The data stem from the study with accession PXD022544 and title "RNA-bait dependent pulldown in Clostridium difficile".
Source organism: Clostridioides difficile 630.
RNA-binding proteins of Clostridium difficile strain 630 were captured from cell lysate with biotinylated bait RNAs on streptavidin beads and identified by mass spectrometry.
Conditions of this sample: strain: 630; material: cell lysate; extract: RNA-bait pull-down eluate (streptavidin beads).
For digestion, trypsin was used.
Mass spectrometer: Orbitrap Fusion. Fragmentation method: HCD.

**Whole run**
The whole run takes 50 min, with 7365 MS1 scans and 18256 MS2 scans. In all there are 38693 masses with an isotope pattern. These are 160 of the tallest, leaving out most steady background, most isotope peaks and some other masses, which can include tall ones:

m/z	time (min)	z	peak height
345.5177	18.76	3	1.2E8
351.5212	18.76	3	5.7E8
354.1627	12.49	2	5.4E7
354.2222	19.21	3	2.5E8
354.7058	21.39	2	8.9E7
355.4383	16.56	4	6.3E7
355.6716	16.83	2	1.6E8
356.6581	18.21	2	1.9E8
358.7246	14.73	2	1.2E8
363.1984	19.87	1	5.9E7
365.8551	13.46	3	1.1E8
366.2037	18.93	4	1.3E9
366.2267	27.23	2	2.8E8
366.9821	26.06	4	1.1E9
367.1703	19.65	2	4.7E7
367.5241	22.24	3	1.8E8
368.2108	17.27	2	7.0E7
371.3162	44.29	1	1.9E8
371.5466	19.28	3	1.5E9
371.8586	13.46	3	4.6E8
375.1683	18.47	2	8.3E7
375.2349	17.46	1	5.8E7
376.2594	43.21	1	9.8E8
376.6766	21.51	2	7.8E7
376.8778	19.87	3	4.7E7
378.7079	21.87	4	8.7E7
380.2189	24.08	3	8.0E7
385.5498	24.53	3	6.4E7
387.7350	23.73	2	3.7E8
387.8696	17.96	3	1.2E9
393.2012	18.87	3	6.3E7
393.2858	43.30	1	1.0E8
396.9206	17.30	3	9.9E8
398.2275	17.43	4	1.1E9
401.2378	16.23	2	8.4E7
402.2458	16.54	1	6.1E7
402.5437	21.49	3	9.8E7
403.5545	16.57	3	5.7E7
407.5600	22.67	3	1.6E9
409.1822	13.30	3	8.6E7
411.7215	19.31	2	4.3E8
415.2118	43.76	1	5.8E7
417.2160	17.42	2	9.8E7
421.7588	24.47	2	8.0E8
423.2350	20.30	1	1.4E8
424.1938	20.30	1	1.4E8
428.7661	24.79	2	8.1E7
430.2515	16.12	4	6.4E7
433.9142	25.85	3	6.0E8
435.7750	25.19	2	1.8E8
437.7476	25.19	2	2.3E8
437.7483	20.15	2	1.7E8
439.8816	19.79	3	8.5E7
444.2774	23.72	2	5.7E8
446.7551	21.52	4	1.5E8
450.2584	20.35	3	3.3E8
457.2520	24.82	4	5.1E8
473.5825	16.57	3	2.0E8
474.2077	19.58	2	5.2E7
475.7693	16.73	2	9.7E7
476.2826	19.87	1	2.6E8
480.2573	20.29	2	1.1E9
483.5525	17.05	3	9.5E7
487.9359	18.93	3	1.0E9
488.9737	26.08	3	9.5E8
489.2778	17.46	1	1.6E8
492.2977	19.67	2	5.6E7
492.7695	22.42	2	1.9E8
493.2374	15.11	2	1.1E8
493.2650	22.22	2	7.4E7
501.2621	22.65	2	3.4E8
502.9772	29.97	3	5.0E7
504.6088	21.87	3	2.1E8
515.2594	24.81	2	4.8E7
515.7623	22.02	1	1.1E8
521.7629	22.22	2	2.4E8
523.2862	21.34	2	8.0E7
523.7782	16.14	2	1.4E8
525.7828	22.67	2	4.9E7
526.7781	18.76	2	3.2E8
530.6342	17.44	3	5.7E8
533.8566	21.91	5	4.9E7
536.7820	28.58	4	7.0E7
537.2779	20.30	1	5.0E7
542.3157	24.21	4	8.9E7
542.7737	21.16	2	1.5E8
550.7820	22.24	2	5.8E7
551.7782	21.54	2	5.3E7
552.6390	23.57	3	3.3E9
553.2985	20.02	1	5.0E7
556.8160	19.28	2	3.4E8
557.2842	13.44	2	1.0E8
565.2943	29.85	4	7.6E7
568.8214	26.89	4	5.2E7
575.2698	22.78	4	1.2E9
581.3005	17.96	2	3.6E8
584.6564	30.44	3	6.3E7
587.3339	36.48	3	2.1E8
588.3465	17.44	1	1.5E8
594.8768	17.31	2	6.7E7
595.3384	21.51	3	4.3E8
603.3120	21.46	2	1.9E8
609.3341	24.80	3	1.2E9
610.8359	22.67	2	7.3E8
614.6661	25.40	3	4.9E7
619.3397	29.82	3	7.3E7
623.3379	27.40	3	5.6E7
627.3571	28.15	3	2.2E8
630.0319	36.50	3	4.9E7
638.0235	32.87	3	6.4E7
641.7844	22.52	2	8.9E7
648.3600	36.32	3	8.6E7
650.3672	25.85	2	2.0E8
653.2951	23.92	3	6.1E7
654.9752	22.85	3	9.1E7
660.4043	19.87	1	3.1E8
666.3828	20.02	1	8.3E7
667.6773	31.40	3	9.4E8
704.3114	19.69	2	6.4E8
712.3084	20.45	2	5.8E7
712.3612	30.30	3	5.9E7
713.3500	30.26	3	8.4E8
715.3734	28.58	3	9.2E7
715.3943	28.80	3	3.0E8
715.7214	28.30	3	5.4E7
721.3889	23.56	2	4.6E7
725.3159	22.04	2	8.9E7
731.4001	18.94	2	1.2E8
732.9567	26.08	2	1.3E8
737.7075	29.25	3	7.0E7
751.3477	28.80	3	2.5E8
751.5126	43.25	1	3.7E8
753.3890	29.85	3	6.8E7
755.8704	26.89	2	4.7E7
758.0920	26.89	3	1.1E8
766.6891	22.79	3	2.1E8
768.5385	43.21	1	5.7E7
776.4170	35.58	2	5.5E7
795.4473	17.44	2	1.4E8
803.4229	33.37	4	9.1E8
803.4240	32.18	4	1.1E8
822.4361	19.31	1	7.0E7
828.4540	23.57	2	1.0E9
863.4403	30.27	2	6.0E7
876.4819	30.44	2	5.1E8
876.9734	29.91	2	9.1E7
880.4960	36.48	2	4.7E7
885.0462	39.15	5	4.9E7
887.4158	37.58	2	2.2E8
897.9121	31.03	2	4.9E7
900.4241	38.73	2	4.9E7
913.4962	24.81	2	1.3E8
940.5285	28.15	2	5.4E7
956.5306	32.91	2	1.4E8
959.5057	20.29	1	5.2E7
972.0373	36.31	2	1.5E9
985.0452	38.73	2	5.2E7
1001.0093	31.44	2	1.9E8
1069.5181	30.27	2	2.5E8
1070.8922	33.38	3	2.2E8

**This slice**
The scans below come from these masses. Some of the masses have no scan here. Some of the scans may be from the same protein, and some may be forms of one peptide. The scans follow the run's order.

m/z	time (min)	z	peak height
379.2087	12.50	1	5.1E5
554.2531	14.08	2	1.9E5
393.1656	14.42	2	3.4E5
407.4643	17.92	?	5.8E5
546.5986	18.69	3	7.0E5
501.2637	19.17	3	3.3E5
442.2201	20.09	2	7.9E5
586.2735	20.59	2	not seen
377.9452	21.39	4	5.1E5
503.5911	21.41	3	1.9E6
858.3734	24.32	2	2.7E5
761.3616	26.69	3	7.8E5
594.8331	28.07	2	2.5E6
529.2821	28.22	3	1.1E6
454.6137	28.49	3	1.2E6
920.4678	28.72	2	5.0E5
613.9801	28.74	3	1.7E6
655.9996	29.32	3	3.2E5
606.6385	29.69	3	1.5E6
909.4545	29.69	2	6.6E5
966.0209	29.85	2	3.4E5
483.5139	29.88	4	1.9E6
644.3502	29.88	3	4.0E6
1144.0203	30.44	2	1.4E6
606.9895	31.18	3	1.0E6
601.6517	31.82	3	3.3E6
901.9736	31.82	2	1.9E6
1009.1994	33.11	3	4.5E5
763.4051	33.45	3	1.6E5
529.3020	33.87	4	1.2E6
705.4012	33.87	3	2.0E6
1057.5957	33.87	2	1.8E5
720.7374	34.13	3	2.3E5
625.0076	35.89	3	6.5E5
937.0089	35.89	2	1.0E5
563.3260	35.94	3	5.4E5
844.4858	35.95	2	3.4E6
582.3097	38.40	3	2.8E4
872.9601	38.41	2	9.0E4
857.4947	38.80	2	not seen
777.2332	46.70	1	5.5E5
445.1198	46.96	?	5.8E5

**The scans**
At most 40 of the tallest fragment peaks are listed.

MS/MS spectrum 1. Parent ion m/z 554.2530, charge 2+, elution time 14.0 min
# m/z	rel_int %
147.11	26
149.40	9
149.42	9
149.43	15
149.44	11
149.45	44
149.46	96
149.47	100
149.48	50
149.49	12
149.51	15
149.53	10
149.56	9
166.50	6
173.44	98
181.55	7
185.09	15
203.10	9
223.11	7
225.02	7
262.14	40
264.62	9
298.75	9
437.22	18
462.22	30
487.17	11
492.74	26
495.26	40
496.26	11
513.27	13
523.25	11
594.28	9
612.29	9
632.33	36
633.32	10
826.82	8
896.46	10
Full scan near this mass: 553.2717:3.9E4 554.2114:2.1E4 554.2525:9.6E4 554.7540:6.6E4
Peptide call: no confident match

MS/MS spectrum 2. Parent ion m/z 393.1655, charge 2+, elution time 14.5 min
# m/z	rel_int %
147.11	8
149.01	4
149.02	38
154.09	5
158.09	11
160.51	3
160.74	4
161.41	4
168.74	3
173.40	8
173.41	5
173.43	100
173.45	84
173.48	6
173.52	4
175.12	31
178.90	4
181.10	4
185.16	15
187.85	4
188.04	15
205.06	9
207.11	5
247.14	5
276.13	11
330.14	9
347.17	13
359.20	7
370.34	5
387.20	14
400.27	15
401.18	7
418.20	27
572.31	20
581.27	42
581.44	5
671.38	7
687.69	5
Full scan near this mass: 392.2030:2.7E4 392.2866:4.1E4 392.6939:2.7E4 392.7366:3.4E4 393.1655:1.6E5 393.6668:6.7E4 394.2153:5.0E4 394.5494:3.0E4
Peptide call: GM(ox)YAGDR (prob. 99%)
From: UvrABC system protein B (uvrB, Q180R0)
Fragment assignments:
* 158.09 = y1-NH3
* 175.12 = y1
* 205.06 = b2
* 330.14 = y3-NH3
* 347.17 = y3
* 401.18 = y4-NH3
* 418.20 = y4
* 581.27 = y5

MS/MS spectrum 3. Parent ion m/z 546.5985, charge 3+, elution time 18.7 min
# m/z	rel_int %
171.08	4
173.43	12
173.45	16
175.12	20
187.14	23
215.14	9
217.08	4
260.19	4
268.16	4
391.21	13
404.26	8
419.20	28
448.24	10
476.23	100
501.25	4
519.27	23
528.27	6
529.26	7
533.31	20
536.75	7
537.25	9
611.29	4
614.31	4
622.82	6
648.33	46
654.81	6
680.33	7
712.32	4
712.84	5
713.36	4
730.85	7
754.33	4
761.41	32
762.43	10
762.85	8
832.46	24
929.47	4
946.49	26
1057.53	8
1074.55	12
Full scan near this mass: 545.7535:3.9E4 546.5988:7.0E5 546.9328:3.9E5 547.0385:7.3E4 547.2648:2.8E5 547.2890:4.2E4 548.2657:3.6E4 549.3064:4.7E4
Peptide call: ITDSM(ox)QNAIDETKR (prob. 99%)
From: UvrABC system protein B (uvrB, Q180R0)
Fragment assignments:
* 175.12 = y1
* 187.14 = a2
* 215.14 = b2
* 217.08 = int(TD)
* 404.26 = y3
* 529.26 = y9-NH3^2+
* 533.31 = y4
* 611.29 = y10^2+
* 622.82 = y11-CH4SO^2+
* 648.33 = y5
* 654.81 = y11^2+
* 680.33 = y12-CH4SO^2+
* 712.32 = y12^2+
* 730.85 = y13-CH4SO^2+
* 754.33 = y13-NH3^2+
* 761.41 = y6
* 762.85 = y13^2+
* 832.46 = y7
* 929.47 = y8-NH3
* 946.49 = y8
* 1057.53 = y9-NH3
* 1074.55 = y9

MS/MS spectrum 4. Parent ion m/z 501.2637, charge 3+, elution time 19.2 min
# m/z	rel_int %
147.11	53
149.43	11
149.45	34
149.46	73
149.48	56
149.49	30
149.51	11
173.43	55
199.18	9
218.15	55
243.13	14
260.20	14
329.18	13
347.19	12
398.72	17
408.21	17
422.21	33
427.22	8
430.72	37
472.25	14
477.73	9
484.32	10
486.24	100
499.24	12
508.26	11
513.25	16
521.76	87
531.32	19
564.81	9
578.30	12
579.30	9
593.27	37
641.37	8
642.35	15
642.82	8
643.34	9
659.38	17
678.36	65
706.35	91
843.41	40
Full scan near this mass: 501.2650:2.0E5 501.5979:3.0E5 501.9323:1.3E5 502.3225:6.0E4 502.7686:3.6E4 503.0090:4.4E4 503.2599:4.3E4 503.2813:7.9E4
Peptide call: no confident match

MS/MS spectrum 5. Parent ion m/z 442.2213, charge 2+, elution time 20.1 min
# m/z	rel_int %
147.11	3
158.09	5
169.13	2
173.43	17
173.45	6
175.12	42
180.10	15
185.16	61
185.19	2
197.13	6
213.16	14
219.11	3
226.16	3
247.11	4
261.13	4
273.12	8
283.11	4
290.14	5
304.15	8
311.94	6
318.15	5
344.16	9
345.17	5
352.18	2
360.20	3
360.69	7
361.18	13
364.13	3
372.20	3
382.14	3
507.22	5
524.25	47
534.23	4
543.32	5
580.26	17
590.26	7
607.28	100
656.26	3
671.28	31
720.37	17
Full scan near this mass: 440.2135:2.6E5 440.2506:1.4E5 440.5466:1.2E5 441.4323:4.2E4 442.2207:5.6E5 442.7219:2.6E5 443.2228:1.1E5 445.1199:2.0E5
Peptide call: VIM(ox)YADR (prob. 99%)
From: UvrABC system protein B (uvrB, Q180R0)
Fragment assignments:
* 158.09 = y1-NH3
* 175.12 = y1
* 185.16 = a2
* 213.16 = b2
* 261.13 = int(IM(ox))
* 273.12 = y2-NH3
* 290.14 = y2
* 344.16 = y3-NH3
* 360.20 = b3
* 361.18 = y3
* 382.14 = int(M(ox)YA)
* 507.22 = y4-NH3
* 524.25 = y4
* 607.28 = y5-CH4SO
* 671.28 = y5
* 720.37 = y6-CH4SO

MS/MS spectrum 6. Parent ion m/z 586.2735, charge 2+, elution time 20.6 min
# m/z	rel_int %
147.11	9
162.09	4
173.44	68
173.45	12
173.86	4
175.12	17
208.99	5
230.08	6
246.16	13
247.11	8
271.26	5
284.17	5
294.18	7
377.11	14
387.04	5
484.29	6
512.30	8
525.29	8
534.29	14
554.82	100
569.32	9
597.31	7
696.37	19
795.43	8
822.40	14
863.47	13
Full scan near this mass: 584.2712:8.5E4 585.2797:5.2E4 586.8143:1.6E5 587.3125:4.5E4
Peptide call: DNM(ox)VPDLSHK (prob. 99%)
From: Protein translocase subunit SecA 2 (secA2, Q183M9)
Fragment assignments:
* 147.11 = y1
* 230.08 = b2
* 284.17 = y2
* 377.11 = b3
* 484.29 = y4
* 696.37 = y6
* 795.43 = y7

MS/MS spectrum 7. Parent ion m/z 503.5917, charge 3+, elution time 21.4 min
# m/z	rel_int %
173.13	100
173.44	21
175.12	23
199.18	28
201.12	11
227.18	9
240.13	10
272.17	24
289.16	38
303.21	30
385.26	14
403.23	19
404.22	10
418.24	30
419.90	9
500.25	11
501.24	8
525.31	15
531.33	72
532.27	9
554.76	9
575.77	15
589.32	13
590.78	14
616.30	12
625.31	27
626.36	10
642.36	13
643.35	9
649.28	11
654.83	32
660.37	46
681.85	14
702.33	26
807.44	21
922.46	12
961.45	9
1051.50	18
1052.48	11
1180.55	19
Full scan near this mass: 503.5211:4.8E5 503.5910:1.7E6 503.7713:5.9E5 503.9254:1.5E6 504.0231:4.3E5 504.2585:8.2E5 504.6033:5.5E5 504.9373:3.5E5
Peptide call: TVKEEDFELDRK (prob. 99%)
From: Protein translocase subunit SecA 2 (secA2, Q183M9)
Fragment assignments:
* 173.13 = a2
* 201.12 = b2
* 303.21 = y2
* 404.22 = y6^2+
* 418.24 = y3
* 531.33 = y4
* 590.78 = y9^2+
* 642.36 = y5-H2O
* 654.83 = y10^2+
* 660.37 = y5
* 702.33 = b6
* 807.44 = y6
* 922.46 = y7
* 1051.50 = y8
* 1180.55 = y9

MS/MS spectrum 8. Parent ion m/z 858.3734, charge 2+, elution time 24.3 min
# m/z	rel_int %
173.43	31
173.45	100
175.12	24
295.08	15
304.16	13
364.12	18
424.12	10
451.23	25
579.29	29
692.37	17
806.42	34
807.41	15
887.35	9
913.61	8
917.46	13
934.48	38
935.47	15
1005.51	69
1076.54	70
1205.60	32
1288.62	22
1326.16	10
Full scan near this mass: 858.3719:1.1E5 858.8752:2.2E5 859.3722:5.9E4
Peptide call: SEM(ox)M(ox)EAAQNLQFER (prob. 99%)
From: UvrABC system protein B (uvrB, Q180R0)
Fragment assignments:
* 175.12 = y1
* 295.08 = int(M(ox)M(ox))
* 304.16 = y2
* 364.12 = b3
* 424.12 = int(EM(ox)M(ox))
* 451.23 = y3
* 579.29 = y4
* 692.37 = y5
* 806.42 = y6
* 917.46 = y7-NH3
* 934.48 = y7
* 1005.51 = y8
* 1076.54 = y9
* 1205.60 = y10

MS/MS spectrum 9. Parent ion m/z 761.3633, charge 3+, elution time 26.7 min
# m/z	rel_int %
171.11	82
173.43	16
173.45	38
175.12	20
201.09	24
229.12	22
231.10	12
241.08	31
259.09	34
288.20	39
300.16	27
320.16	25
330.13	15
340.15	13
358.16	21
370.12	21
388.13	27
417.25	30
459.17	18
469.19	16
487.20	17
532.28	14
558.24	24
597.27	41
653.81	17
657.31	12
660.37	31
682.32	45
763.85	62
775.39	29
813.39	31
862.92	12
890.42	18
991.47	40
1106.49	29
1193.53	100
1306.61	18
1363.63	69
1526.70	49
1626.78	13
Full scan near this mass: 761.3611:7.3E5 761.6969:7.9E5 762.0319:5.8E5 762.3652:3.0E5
Peptide call: VAEEEVVYGISDTDDKDEIR (prob. 99%)
From: UvrABC system protein B (uvrB, Q180R0)
Fragment assignments:
* 171.11 = b2
* 175.12 = y1
* 201.09 = int(AE)
* 229.12 = int(EV)
* 231.10 = int(EE-CO)
* 241.08 = int(EE-H2O)
* 259.09 = int(EE)
* 288.20 = y2
* 300.16 = b3
* 320.16 = int(VYG)
* 330.13 = int(AEE)
* 340.15 = int(EEV-H2O)
* 358.16 = int(EEV)
* 370.12 = int(EEE-H2O)
* 388.13 = int(EEE)
* 417.25 = y3
* 487.20 = int(EEEV)
* 532.28 = y4
* 558.24 = b5
* 597.27 = y10^2+
* 653.81 = y11^2+
* 657.31 = b6
* 660.37 = y5
* 682.32 = y12^2+
* 763.85 = y13^2+
* 775.39 = y6
* 813.39 = y14^2+
* 862.92 = y15^2+
* 890.42 = y7
* 991.47 = y8
* 1106.49 = y9
* 1193.53 = y10
* 1306.61 = y11
* 1363.63 = y12
* 1526.70 = y13

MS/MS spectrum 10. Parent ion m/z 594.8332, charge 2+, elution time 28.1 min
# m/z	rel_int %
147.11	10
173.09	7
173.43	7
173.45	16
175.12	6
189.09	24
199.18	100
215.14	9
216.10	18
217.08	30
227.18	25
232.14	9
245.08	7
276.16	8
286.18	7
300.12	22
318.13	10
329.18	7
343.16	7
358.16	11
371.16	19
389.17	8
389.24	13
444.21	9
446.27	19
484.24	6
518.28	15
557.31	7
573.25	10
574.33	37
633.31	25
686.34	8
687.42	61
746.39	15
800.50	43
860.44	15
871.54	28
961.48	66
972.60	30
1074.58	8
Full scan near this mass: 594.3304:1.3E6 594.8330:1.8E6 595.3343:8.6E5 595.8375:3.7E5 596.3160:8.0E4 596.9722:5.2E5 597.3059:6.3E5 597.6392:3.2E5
Peptide call: SETALIQTIGR (prob. 99%)
From: UvrABC system protein B (uvrB, Q180R0)
Fragment assignments:
* 173.09 = int(TA)
* 175.12 = y1
* 189.09 = a2
* 199.18 = int(LI-CO)
* 215.14 = int(TI)
* 217.08 = b2
* 227.18 = int(LI)
* 232.14 = y2
* 286.18 = int(TAL)
* 300.12 = b3-H2O
* 318.13 = b3
* 371.16 = b4-H2O
* 389.17 = b4
* 446.27 = y4
* 484.24 = b5-H2O
* 574.33 = y5
* 687.42 = y6
* 800.50 = y7
* 871.54 = y8

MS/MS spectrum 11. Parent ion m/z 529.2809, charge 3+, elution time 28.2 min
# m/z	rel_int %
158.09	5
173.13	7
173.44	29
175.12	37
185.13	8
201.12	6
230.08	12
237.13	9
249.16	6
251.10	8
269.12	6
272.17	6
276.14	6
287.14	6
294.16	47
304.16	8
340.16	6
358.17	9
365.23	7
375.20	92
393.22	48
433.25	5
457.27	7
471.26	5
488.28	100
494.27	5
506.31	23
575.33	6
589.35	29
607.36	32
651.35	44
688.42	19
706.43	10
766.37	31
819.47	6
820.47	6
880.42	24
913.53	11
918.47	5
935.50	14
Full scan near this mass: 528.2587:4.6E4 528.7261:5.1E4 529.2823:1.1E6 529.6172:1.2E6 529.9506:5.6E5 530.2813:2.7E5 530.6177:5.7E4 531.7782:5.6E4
Peptide call: GVHVITVNDYLAER (prob. 99%)
From: Protein translocase subunit SecA 2 (secA2, Q183M9)
Fragment assignments:
* 158.09 = y1-NH3
* 173.13 = int(TV-CO)
* 175.12 = y1
* 185.13 = int(LA)
* 201.12 = int(TV)
* 230.08 = int(ND)
* 237.13 = int(VH)
* 276.14 = b3-H2O
* 287.14 = y2-NH3
* 294.16 = b3
* 304.16 = y2
* 358.17 = y3-NH3
* 365.23 = a4
* 375.20 = y3
* 393.22 = b4
* 471.26 = y4-NH3
* 488.28 = y4
* 506.31 = b5
* 589.35 = b6-H2O
* 607.36 = b6
* 651.35 = y5
* 688.42 = b7-H2O
* 706.43 = b7
* 766.37 = y6
* 820.47 = b8
* 880.42 = y7
* 918.47 = b9-NH3
* 935.50 = b9

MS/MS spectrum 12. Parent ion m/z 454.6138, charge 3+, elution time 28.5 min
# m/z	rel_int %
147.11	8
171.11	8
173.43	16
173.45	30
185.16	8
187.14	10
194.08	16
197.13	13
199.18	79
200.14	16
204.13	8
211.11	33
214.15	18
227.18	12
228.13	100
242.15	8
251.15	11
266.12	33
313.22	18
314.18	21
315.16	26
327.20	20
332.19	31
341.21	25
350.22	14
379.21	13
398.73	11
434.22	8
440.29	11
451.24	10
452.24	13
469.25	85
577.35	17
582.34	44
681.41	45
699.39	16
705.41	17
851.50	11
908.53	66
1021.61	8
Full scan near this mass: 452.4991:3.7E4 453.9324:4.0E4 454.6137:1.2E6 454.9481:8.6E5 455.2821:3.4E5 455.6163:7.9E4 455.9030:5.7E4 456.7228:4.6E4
Peptide call: VQLIGGIVIHQGK (prob. 50%); else VQLIGGIVLHQGK (prob. 50%)
These differ only by I and L, which have the same mass.
From: Protein translocase subunit SecA 2 (secA2, Q183M9)
Fragment assignments (best match):
* 147.11 = y1
* 171.11 = int(IG)
* 199.18 = int(LI-CO)
* 200.14 = a2
* 204.13 = y2
* 211.11 = b2-NH3
* 214.15 = int(QL-CO)
* 227.18 = int(LI)
* 228.13 = b2
* 242.15 = int(QL)
* 251.15 = int(IH)
* 266.12 = int(HQ)
* 313.22 = a3
* 314.18 = y3-H2O
* 315.16 = y3-NH3
* 327.20 = int(GGIV)
* 332.19 = y3
* 341.21 = b3
* 350.22 = int(VIH)
* 379.21 = int(IHQ)
* 469.25 = y4
* 582.34 = y5
* 681.41 = y6
* 851.50 = y8
* 908.53 = y9
* 1021.61 = y10

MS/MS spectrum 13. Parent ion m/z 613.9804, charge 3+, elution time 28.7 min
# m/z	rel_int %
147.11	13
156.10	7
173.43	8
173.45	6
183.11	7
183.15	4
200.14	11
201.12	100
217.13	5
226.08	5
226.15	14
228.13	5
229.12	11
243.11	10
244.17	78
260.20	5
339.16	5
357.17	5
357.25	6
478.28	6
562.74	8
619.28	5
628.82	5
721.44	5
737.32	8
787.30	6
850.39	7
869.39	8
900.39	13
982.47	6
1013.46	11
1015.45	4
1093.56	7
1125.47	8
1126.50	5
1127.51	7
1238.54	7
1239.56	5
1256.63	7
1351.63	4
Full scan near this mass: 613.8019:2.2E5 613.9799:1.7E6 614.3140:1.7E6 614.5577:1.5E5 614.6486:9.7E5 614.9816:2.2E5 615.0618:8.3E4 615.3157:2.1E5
Peptide call: DIQNLYNEEHNIIPK (prob. 99%)
From: UvrABC system protein B (uvrB, Q180R0)
Fragment assignments:
* 147.11 = y1
* 200.14 = int(NL-CO)
* 201.12 = a2
* 226.15 = y2-H2O
* 228.13 = int(NL)
* 229.12 = b2
* 243.11 = int(QN)
* 244.17 = y2
* 339.16 = b3-H2O
* 357.17 = b3
* 357.25 = y3
* 478.28 = int(HNII)
* 628.82 = y10^2+
* 721.44 = y6
* 1093.56 = y9
* 1238.54 = b10-H2O
* 1256.63 = y10

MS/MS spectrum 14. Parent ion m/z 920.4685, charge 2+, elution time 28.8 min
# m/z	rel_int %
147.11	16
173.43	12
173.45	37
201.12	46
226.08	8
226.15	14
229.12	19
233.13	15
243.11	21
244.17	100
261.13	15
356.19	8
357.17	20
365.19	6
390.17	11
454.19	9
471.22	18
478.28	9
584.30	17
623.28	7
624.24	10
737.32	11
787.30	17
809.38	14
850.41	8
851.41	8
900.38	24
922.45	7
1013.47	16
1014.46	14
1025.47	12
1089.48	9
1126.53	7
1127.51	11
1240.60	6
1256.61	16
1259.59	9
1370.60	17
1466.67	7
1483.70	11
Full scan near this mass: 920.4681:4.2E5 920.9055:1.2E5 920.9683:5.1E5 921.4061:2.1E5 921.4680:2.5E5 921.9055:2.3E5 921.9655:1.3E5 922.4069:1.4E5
The same neutral mass as scan 13, at another charge and at about the same time. Recurring here: scan 13's b2, b3, y1, y2 and y10.
Peptide call: DIQNLYNEEHNIIPK (prob. 99%)
From: UvrABC system protein B (uvrB, Q180R0)
Fragment assignments:
* 147.11 = y1
* 201.12 = a2
* 226.15 = y2-H2O
* 229.12 = b2
* 243.11 = int(QN)
* 244.17 = y2
* 356.19 = int(IQN)
* 357.17 = b3
* 365.19 = int(HNI)
* 454.19 = b4-NH3
* 471.22 = b4
* 478.28 = int(HNII)
* 584.30 = b5
* 1256.61 = y10
* 1370.60 = b11
* 1466.67 = b12-NH3
* 1483.70 = b12

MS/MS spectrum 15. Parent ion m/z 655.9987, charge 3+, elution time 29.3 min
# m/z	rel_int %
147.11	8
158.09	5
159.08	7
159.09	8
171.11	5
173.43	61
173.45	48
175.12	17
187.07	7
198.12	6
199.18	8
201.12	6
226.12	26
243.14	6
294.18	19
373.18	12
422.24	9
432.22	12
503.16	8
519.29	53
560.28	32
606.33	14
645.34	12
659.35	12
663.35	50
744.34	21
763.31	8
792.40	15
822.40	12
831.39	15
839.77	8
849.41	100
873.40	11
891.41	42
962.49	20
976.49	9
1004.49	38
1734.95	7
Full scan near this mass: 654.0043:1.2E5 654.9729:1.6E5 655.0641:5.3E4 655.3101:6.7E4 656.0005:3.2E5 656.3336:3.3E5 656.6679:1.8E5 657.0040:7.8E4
Peptide call: LKDEEEFLIGEGSPQFK (prob. 99%)
From: Cyclopropane-fatty-acyl-phospholipid synthase (cfa, Q18CS1)
Fragment assignments:
* 147.11 = y1
* 159.08 = int(GE-CO)
* 171.11 = int(IG)
* 187.07 = int(GE)
* 198.12 = int(PQ-CO)
* 226.12 = int(PQ)
* 294.18 = y2
* 422.24 = y3
* 503.16 = int(DEEE)
* 519.29 = y4
* 606.33 = y5
* 645.34 = y6-H2O
* 663.35 = y6
* 744.34 = b6
* 792.40 = y7
* 831.39 = y8-H2O
* 849.41 = y8
* 873.40 = b7-H2O
* 891.41 = b7
* 962.49 = y9
* 1004.49 = b8

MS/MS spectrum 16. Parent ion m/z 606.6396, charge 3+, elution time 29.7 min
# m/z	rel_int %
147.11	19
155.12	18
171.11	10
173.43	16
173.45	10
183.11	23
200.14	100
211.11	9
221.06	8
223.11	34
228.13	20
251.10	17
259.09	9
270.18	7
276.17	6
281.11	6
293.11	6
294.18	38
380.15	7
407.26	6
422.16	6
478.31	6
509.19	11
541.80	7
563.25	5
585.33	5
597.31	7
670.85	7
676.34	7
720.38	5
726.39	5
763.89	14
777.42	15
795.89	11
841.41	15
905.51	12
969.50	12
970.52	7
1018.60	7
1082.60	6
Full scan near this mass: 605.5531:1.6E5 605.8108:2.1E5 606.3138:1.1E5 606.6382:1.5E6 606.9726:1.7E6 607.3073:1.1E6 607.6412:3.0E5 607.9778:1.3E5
Peptide call: NLSYEELKDM(ox)TAIFK (prob. 99%)
From: Protein translocase subunit SecA 2 (secA2, Q183M9)
Fragment assignments:
* 147.11 = y1
* 200.14 = a2
* 211.11 = b2-NH3
* 223.11 = int(SY-CO)
* 228.13 = b2
* 251.10 = int(SY)
* 259.09 = int(EE)
* 276.17 = y2-H2O
* 293.11 = int(YE)
* 294.18 = y2
* 380.15 = int(SYE)
* 407.26 = y3
* 422.16 = int(YEE)
* 478.31 = y4
* 509.19 = int(SYEE)
* 541.80 = y9^2+
* 597.31 = y10-H2O^2+
* 670.85 = y11^2+
* 726.39 = y6
* 763.89 = y13-CH4SO^2+
* 777.42 = y7-CH4SO
* 795.89 = y13^2+
* 841.41 = y7
* 905.51 = y8-CH4SO
* 969.50 = y8
* 1018.60 = y9-CH4SO
* 1082.60 = y9

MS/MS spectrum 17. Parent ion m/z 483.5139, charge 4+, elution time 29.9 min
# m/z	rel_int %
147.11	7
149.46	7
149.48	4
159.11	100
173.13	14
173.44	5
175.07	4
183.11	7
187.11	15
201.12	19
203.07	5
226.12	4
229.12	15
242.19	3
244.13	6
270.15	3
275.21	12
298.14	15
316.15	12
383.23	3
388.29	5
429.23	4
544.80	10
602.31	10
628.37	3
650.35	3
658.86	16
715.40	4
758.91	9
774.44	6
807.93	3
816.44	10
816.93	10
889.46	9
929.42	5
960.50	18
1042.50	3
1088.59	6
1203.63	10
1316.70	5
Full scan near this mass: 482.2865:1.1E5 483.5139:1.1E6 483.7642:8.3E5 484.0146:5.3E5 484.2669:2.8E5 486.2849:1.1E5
Peptide call: SVIDSILDKADEQEIKK (prob. 99%)
From: Protein translocase subunit SecA 2 (secA2, Q183M9)
Fragment assignments:
* 147.11 = y1
* 159.11 = a2
* 173.13 = int(SI-CO)
* 175.07 = int(DS-CO)
* 183.11 = int(SI-H2O)
* 187.11 = b2
* 201.12 = int(SI)
* 203.07 = int(DS)
* 229.12 = int(ID)
* 242.19 = int(IK)
* 244.13 = int(DK)
* 275.21 = y2
* 298.14 = int(IDS-H2O)
* 316.15 = int(IDS)
* 388.29 = y3
* 429.23 = int(IDSI)
* 544.80 = y9^2+
* 602.31 = y10^2+
* 628.37 = y5-NH3
* 658.86 = y11^2+
* 715.40 = y12^2+
* 758.91 = y13^2+
* 774.44 = y6
* 889.46 = y7
* 960.50 = y8
* 1088.59 = y9
* 1203.63 = y10
* 1316.70 = y11

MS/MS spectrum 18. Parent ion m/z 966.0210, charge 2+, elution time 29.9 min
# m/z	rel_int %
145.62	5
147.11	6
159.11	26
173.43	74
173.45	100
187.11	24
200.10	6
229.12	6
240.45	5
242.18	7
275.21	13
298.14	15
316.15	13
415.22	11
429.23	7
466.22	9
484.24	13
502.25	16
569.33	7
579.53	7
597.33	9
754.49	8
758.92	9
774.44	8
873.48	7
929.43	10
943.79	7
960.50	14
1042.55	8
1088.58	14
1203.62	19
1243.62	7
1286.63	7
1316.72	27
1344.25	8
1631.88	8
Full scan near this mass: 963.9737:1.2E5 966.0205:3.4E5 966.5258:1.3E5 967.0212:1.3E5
Same neutral mass as scan 17, at another charge and at about the same time. Shared peaks include that scan's y1, y2, y6, y8, y9, y10, y11 and y13^2+.
Peptide call: SVIDSILDKADEQEIKK (prob. 99%)
From: Protein translocase subunit SecA 2 (secA2, Q183M9)
Fragment assignments:
* 147.11 = y1
* 159.11 = a2
* 187.11 = b2
* 229.12 = int(ID)
* 242.18 = int(IK)
* 275.21 = y2
* 298.14 = int(IDS-H2O)
* 316.15 = int(IDS)
* 415.22 = b4
* 429.23 = int(IDSI)
* 484.24 = b5-H2O
* 502.25 = b5
* 597.33 = b6-H2O
* 758.92 = y13^2+
* 774.44 = y6
* 960.50 = y8
* 1088.58 = y9
* 1203.62 = y10
* 1316.72 = y11

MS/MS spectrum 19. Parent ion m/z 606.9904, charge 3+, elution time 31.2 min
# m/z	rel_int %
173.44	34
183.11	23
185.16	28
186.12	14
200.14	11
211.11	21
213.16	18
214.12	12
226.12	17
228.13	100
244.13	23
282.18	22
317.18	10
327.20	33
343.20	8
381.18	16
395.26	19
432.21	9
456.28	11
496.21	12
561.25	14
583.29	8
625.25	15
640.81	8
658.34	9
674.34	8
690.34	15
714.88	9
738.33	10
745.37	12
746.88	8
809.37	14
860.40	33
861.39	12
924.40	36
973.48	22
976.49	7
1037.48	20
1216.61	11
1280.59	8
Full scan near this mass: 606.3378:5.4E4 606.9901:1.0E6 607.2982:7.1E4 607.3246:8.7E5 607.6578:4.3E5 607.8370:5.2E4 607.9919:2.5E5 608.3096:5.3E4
Peptide call: LNVIVDKIDALEDSM(ox)K (prob. 99%)
From: Protein translocase subunit SecA 2 (secA2, Q183M9)
Fragment assignments:
* 185.16 = int(VI-CO)
* 186.12 = int(NV-CO)
* 200.14 = a2
* 211.11 = b2-NH3
* 213.16 = int(VI)
* 214.12 = int(NV)
* 228.13 = b2
* 244.13 = int(DK)
* 317.18 = y3-CH4SO
* 327.20 = b3
* 343.20 = int(VDK)
* 381.18 = y3
* 432.21 = y4-CH4SO
* 456.28 = int(IVDK)
* 496.21 = y4
* 561.25 = y5-CH4SO
* 583.29 = y10^2+
* 625.25 = y5
* 640.81 = y11^2+
* 658.34 = y12-CH4SO^2+
* 674.34 = y6-CH4SO
* 690.34 = y12^2+
* 714.88 = y13-CH4SO^2+
* 738.33 = y6
* 745.37 = y7-CH4SO
* 746.88 = y13^2+
* 809.37 = y7
* 860.40 = y8-CH4SO
* 924.40 = y8
* 973.48 = y9-CH4SO
* 1037.48 = y9
* 1216.61 = y11-CH4SO
* 1280.59 = y11

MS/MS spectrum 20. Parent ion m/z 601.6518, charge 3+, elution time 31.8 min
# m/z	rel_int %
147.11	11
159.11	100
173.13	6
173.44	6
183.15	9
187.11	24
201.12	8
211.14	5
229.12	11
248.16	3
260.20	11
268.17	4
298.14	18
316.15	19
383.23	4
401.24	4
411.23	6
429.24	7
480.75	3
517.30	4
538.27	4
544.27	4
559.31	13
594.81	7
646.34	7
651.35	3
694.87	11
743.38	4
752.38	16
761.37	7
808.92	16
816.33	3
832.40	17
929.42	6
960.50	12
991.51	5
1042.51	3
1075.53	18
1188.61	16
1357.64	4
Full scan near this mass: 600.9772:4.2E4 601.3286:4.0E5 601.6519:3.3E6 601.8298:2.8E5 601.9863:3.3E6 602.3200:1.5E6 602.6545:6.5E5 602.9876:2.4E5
Relative to scan 17, this peptide measures about 128.09 Da lighter. The peaks in common include scan 17's b2 and y1. Shifted by that mass: that scan's y3 to 260.20 (y2 here), y6 to 646.34 (y5 here), y7 to 761.37 (y6 here), y8 to 832.40 (y7 here), y9 to 960.50 (y8 here).
Peptide call: SVIDSILDKADEQEIK (prob. 99%)
From: Protein translocase subunit SecA 2 (secA2, Q183M9)
Fragment assignments:
* 147.11 = y1
* 159.11 = a2
* 173.13 = int(SI-CO)
* 187.11 = b2
* 201.12 = int(SI)
* 229.12 = int(ID)
* 260.20 = y2
* 298.14 = int(IDS-H2O)
* 316.15 = int(IDS)
* 429.24 = int(IDSI)
* 480.75 = y8^2+
* 517.30 = y4
* 538.27 = y9^2+
* 594.81 = y10^2+
* 646.34 = y5
* 651.35 = y11^2+
* 694.87 = y12^2+
* 743.38 = y13-H2O^2+
* 752.38 = y13^2+
* 761.37 = y6
* 808.92 = y14^2+
* 832.40 = y7
* 960.50 = y8
* 1075.53 = y9
* 1188.61 = y10

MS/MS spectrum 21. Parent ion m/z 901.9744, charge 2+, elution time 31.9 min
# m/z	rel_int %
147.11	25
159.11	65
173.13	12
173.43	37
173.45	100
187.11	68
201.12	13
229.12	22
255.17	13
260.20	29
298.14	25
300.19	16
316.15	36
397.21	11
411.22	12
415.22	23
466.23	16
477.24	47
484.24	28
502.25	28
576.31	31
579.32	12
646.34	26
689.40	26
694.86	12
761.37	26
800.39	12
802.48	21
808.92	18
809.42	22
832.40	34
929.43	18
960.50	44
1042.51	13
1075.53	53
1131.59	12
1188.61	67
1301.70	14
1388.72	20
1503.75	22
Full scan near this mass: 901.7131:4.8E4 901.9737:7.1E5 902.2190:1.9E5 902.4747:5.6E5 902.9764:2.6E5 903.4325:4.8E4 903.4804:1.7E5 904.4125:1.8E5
Same neutral mass as scan 20, in a different charge state and at about the same time. Recurring here: that scan's y5, y6, y7, y8, y9, y10, y12^2+ and y14^2+.
Peptide call: SVIDSILDKADEQEIK (prob. 99%)
From: Protein translocase subunit SecA 2 (secA2, Q183M9)
Fragment assignments:
* 147.11 = y1
* 159.11 = a2
* 173.13 = int(SI-CO)
* 187.11 = b2
* 201.12 = int(SI)
* 229.12 = int(ID)
* 260.20 = y2
* 298.14 = int(IDS-H2O)
* 300.19 = b3
* 316.15 = int(IDS)
* 397.21 = b4-H2O
* 415.22 = b4
* 484.24 = b5-H2O
* 502.25 = b5
* 579.32 = b11^2+
* 646.34 = y5
* 694.86 = y12^2+
* 761.37 = y6
* 808.92 = y14^2+
* 809.42 = y14^2+ isotope
* 832.40 = y7
* 960.50 = y8
* 1075.53 = y9
* 1188.61 = y10
* 1301.70 = y11
* 1388.72 = y12
* 1503.75 = y13

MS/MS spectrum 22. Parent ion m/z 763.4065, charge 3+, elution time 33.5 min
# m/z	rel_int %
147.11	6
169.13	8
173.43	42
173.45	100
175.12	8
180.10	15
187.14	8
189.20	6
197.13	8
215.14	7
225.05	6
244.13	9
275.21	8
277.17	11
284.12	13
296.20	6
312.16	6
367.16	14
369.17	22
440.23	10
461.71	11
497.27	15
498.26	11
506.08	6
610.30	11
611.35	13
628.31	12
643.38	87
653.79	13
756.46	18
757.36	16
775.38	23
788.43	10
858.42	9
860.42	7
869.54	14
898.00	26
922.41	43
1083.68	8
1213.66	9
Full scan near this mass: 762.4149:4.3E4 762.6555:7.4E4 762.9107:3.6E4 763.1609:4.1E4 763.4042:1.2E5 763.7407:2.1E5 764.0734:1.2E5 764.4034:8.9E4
Peptide call: YLYSTFM(ox)PADTLLIPGVDKK (prob. 90%)
From: a variant or close relative of Protein translocase subunit SecA 2 (secA2, Q183M9)
Fragment assignments:
* 147.11 = y1
* 275.21 = y2
* 284.12 = int(PAD)
* 369.17 = int(PGVD)
* 497.27 = int(PGVDK)
* 610.30 = b5-H2O
* 628.31 = b5
* 643.38 = y6
* 756.46 = y7
* 757.36 = b6-H2O
* 775.38 = b6
* 869.54 = y8
* 922.41 = b7
* 1083.68 = y10

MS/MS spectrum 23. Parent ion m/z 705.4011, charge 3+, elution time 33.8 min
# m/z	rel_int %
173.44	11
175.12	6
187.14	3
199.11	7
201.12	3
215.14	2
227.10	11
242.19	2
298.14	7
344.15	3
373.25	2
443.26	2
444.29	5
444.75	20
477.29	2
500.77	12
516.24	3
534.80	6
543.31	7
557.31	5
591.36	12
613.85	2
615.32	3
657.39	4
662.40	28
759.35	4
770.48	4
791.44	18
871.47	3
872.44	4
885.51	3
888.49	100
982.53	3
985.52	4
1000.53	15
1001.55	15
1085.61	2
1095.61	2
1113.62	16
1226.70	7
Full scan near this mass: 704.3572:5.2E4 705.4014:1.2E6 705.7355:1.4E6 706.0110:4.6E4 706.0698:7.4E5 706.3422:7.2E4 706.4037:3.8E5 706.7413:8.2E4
Peptide call: LKKGETLDDILPEAFAVVR (prob. 99%)
From: Protein translocase subunit SecA 2 (secA2, Q183M9)
Fragment assignments:
* 175.12 = y1
* 187.14 = int(TL-CO)
* 199.11 = int(PE-CO)
* 215.14 = int(TL)
* 227.10 = int(PE)
* 242.19 = b2
* 298.14 = int(PEA)
* 344.15 = int(LDD)
* 373.25 = y3
* 443.26 = b8^2+
* 444.29 = y4
* 444.75 = y8^2+
* 500.77 = b9^2+
* 557.31 = b10^2+
* 591.36 = y5
* 613.85 = b11^2+
* 615.32 = int(PEAFAV)
* 657.39 = b6
* 662.40 = y6
* 770.48 = b7
* 791.44 = y7
* 871.47 = b16^2+
* 885.51 = b8
* 888.49 = y8
* 982.53 = b9-H2O
* 1000.53 = b9
* 1095.61 = b10-H2O
* 1113.62 = b10
* 1226.70 = b11

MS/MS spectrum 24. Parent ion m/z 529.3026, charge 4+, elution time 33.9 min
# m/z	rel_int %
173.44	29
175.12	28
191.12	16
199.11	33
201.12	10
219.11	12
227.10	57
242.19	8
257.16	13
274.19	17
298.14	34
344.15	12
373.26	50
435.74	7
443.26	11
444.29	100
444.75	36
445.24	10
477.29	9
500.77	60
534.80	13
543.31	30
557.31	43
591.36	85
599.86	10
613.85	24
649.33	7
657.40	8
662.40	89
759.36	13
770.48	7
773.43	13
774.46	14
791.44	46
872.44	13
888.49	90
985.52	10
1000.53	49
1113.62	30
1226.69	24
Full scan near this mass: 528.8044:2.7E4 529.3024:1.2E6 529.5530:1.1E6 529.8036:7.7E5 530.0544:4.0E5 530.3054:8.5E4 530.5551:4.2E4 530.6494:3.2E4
Same neutral mass as scan 23, at another charge and at about the same time. The peaks in common include scan 23's y1, y3, y4, y5, y6, y7, y8 and y8^2+.
Peptide call: LKKGETLDDILPEAFAVVR (prob. 99%)
From: Protein translocase subunit SecA 2 (secA2, Q183M9)
Fragment assignments:
* 175.12 = y1
* 191.12 = int(AF-CO)
* 199.11 = int(PE-CO)
* 219.11 = int(AF)
* 227.10 = int(PE)
* 242.19 = b2
* 257.16 = y2-NH3
* 274.19 = y2
* 298.14 = int(PEA)
* 344.15 = int(LDD)
* 373.26 = y3
* 435.74 = y8-H2O^2+
* 443.26 = b8^2+
* 444.29 = y4
* 444.75 = y8^2+
* 500.77 = b9^2+
* 557.31 = b10^2+
* 591.36 = y5
* 613.85 = b11^2+
* 657.40 = b6
* 662.40 = y6
* 770.48 = b7
* 773.43 = y7-H2O
* 791.44 = y7
* 888.49 = y8
* 1000.53 = b9
* 1113.62 = b10
* 1226.69 = b11

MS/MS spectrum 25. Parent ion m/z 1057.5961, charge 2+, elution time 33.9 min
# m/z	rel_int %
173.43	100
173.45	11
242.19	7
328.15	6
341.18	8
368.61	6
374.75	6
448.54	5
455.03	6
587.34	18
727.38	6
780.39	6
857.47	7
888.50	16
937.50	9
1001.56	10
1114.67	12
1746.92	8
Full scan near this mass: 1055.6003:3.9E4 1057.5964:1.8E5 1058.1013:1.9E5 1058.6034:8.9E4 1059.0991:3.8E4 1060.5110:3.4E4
Peptide call: LKKGETLDDILPEAFAVVR (prob. 60%)
From: Protein translocase subunit SecA 2 (secA2, Q183M9), if the peptide is right
Fragment assignments:
* 242.19 = b2
* 888.50 = y8
* 1001.56 = y9
* 1114.67 = y10

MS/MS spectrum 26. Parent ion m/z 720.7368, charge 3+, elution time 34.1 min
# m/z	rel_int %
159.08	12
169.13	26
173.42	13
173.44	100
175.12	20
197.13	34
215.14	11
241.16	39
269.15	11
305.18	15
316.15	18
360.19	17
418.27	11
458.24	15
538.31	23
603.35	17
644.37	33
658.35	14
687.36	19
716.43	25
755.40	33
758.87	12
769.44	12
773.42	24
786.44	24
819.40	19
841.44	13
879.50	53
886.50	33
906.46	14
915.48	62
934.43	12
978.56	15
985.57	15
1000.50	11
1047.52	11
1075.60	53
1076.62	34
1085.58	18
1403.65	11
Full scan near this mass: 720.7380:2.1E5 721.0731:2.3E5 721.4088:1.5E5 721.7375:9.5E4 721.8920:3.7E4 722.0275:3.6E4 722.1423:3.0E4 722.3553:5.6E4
Peptide call: TGEGKTLVEVAPVYLNALTGK (prob. 99%)
From: Protein translocase subunit SecA 2 (secA2, Q183M9)
Fragment assignments:
* 159.08 = b2
* 305.18 = y3
* 360.19 = int(PVY)
* 418.27 = y4
* 458.24 = b9^2+
* 538.31 = y10^2+
* 603.35 = y6
* 687.36 = b7
* 716.43 = y7
* 786.44 = b8
* 879.50 = y8
* 915.48 = b9
* 978.56 = y9
* 1075.60 = y10
* 1085.58 = b11

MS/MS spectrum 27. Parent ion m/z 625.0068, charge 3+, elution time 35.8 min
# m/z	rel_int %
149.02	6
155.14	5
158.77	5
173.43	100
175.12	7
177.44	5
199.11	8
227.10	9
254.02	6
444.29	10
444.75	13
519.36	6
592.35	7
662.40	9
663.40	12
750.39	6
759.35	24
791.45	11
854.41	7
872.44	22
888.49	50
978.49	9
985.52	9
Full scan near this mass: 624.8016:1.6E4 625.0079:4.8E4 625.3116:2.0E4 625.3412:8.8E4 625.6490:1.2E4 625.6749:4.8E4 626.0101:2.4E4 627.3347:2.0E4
Against scan 24, the neutral mass is about 241.18 Da lighter. The peaks in common include scan 24's y1, y4, y6, y7, y8 and y8^2+. Moved by the same mass: that scan's b9 to 759.35 (b7 here), b10 to 872.44 (b8 here), b11 to 985.52 (b9 here).
Peptide call: KGETLDDILPEAFAVVR (prob. 90%)
From: Protein translocase subunit SecA 2 (secA2, Q183M9)
Fragment assignments:
* 175.12 = y1
* 199.11 = int(PE-CO)
* 227.10 = int(PE)
* 444.29 = y4
* 444.75 = y8^2+
* 662.40 = y6
* 759.35 = b7
* 791.45 = y7
* 854.41 = b8-H2O
* 872.44 = b8
* 888.49 = y8
* 985.52 = b9

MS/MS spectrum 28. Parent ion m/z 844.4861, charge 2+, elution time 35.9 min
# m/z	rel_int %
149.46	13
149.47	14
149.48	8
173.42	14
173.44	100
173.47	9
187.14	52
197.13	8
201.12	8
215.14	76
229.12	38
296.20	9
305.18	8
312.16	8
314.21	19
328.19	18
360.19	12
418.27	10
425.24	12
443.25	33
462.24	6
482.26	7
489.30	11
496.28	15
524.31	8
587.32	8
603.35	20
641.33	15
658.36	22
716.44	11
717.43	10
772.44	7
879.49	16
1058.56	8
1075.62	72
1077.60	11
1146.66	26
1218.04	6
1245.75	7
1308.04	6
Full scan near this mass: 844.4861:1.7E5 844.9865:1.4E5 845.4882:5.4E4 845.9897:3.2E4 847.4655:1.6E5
Compared with scan 26, the neutral mass is about 472.23 Da lighter. Shared peaks include scan 26's y3, y4, y6, y8 and y10. Moved by the same mass: scan 26's b8 to 314.21 (b3 here), b9 to 443.25 (b4 here).
Peptide call: TLVEVAPVYLNALTGK (prob. 99%)
From: Protein translocase subunit SecA 2 (secA2, Q183M9)
Fragment assignments:
* 187.14 = a2
* 197.13 = b2-H2O
* 201.12 = int(VE-CO)
* 215.14 = b2
* 229.12 = int(VE)
* 296.20 = b3-H2O
* 305.18 = y3
* 314.21 = b3
* 328.19 = int(VEV)
* 360.19 = int(PVY)
* 418.27 = y4
* 425.24 = b4-H2O
* 443.25 = b4
* 462.24 = int(YLNA)
* 489.30 = y5
* 524.31 = b5-H2O
* 587.32 = int(PVYLN)
* 603.35 = y6
* 658.36 = int(PVYLNA)
* 879.49 = y8
* 1075.62 = y10
* 1146.66 = y11

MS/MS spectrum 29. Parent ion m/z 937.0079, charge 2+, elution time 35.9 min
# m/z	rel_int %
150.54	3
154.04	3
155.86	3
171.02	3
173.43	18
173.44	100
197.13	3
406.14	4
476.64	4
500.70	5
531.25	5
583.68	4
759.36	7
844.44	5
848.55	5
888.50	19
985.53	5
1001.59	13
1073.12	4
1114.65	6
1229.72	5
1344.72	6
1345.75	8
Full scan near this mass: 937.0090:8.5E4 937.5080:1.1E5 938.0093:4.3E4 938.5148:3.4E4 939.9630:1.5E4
The same neutral mass as scan 27, at another charge and at about the same time. Recurring here: scan 27's b7, b9 and y8.
Peptide call: KGETLDDILPEAFAVVR (prob. 90%)
From: Protein translocase subunit SecA 2 (secA2, Q183M9)
Fragment assignments:
* 759.36 = b7
* 844.44 = y15^2+
* 888.50 = y8
* 985.53 = b9
* 1001.59 = y9
* 1114.65 = y10
* 1344.72 = y12

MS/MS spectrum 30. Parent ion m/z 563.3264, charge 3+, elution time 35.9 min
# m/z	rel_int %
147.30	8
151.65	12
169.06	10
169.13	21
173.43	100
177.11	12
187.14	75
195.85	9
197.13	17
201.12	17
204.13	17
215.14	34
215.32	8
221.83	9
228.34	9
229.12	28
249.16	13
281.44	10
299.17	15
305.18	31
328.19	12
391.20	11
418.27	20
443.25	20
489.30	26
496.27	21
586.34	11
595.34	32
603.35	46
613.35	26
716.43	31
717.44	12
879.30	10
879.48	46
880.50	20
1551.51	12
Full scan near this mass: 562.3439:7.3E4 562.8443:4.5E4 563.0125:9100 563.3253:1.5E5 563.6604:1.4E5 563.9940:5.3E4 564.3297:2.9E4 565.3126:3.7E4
Same neutral mass as scan 28, at another charge and at about the same time. Recurring here: scan 28's b2, b4, y3, y4, y5, y6 and y8.
Peptide call: TLVEVAPVYLNALTGK (prob. 99%)
From: Protein translocase subunit SecA 2 (secA2, Q183M9)
Fragment assignments:
* 187.14 = a2
* 197.13 = b2-H2O
* 201.12 = y4-NH3^2+
* 204.13 = y2
* 215.14 = b2
* 229.12 = int(VE)
* 299.17 = int(LNA)
* 305.18 = y3
* 328.19 = int(VEV)
* 391.20 = int(YLN)
* 418.27 = y4
* 443.25 = b4
* 489.30 = y5
* 595.34 = b6-H2O
* 603.35 = y6
* 613.35 = b6
* 716.43 = y7
* 879.48 = y8

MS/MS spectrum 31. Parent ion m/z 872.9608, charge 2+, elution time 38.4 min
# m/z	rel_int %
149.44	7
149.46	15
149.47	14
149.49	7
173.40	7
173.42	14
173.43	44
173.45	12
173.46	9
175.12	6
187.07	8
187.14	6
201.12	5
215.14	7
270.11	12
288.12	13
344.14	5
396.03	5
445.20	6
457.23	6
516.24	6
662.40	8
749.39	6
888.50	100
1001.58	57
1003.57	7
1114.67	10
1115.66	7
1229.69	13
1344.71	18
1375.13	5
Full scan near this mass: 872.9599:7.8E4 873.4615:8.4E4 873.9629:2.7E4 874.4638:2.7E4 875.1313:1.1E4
Compared with scan 27, the neutral mass is about 128.09 Da lighter. The peaks in common include scan 27's y1, y6 and y8.
Peptide call: GETLDDILPEAFAVVR (prob. 99%)
From: Protein translocase subunit SecA 2 (secA2, Q183M9)
Fragment assignments:
* 175.12 = y1
* 187.07 = b2
* 187.14 = int(TL-CO)
* 215.14 = int(TL)
* 270.11 = b3-H2O
* 288.12 = b3
* 344.14 = int(LDD)
* 457.23 = int(LDDI)
* 662.40 = y6
* 888.50 = y8
* 1001.58 = y9
* 1114.67 = y10
* 1229.69 = y11
* 1344.71 = y12

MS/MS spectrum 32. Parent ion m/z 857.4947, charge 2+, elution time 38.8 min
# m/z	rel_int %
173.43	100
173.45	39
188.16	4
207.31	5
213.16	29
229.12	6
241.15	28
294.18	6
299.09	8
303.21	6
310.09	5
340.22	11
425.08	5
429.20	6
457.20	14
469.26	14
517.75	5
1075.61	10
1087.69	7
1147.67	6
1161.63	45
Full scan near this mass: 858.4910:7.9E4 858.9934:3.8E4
Peptide call: (+26)-TLVEVAPVYLNALTGK (prob. 40%)
From: Protein translocase subunit SecA 2 (secA2, Q183M9), if the peptide is right
Fragment assignments:
* 213.16 = a2
* 241.15 = b2
* 340.22 = b3
* 469.26 = b4
* 1075.61 = y10

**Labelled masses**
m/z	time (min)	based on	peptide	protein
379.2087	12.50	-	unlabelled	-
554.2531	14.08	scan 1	unlabelled	-
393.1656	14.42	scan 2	GM(ox)YAGDR	uvrB
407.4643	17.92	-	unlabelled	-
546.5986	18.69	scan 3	ITDSM(ox)QNAIDETKR	uvrB
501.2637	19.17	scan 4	unlabelled	-
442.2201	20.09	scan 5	VIM(ox)YADR	uvrB
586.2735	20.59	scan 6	DNM(ox)VPDLSHK	secA2
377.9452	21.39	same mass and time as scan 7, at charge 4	TVKEEDFELDRK	secA2
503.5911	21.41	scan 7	TVKEEDFELDRK	secA2
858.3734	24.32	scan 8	SEM(ox)M(ox)EAAQNLQFER	uvrB
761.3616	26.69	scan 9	VAEEEVVYGISDTDDKDEIR	uvrB
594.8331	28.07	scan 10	SETALIQTIGR	uvrB
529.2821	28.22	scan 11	GVHVITVNDYLAER	secA2
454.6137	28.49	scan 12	VQLIGGIVIHQGK (I or L uncertain)	secA2
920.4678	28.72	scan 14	DIQNLYNEEHNIIPK	uvrB
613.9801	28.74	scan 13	DIQNLYNEEHNIIPK	uvrB
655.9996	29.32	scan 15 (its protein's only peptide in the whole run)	LKDEEEFLIGEGSPQFK	cfa (rests on one peptide)
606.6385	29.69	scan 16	NLSYEELKDM(ox)TAIFK	secA2
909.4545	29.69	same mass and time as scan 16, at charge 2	NLSYEELKDM(ox)TAIFK	secA2
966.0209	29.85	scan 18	SVIDSILDKADEQEIKK	secA2
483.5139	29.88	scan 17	SVIDSILDKADEQEIKK	secA2
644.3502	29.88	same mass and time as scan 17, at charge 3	SVIDSILDKADEQEIKK	secA2
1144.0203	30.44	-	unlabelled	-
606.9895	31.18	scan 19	LNVIVDKIDALEDSM(ox)K	secA2
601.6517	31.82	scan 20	SVIDSILDKADEQEIK	secA2
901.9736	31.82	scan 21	SVIDSILDKADEQEIK	secA2
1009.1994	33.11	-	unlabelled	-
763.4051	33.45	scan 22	YLYSTFM(ox)PADTLLIPGVDKK	a variant or close relative of secA2
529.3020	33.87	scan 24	LKKGETLDDILPEAFAVVR	secA2
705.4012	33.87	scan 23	LKKGETLDDILPEAFAVVR	secA2
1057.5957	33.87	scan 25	LKKGETLDDILPEAFAVVR (uncertain)	secA2, if the peptide is right
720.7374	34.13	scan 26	TGEGKTLVEVAPVYLNALTGK	secA2
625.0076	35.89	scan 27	KGETLDDILPEAFAVVR	secA2
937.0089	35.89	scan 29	KGETLDDILPEAFAVVR	secA2
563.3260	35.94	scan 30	TLVEVAPVYLNALTGK	secA2
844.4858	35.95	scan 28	TLVEVAPVYLNALTGK	secA2
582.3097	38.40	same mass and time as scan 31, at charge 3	GETLDDILPEAFAVVR	secA2
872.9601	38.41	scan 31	GETLDDILPEAFAVVR	secA2
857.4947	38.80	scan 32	(+26)-TLVEVAPVYLNALTGK (only a guess)	secA2, if the peptide is right
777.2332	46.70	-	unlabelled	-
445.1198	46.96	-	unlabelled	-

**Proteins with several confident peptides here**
- Scans 2, 3, 5, 8, 9, 10, 13 and 14: 7 peptides of UvrABC system protein B (uvrB, Q180R0). These scans cover residues 347-353, 528-538, 547-567, 570-584, 599-618 and 626-639 of its 656 residues.
- Scans 6, 7, 11, 12, 16, 17, 18, 19, 20, 21, 22, 23, 24, 26, 27, 28, 29, 30 and 31: 14 peptides of Protein translocase subunit SecA 2 (secA2, Q183M9) or of its close relatives. Scans 25 and 32 may belong here too.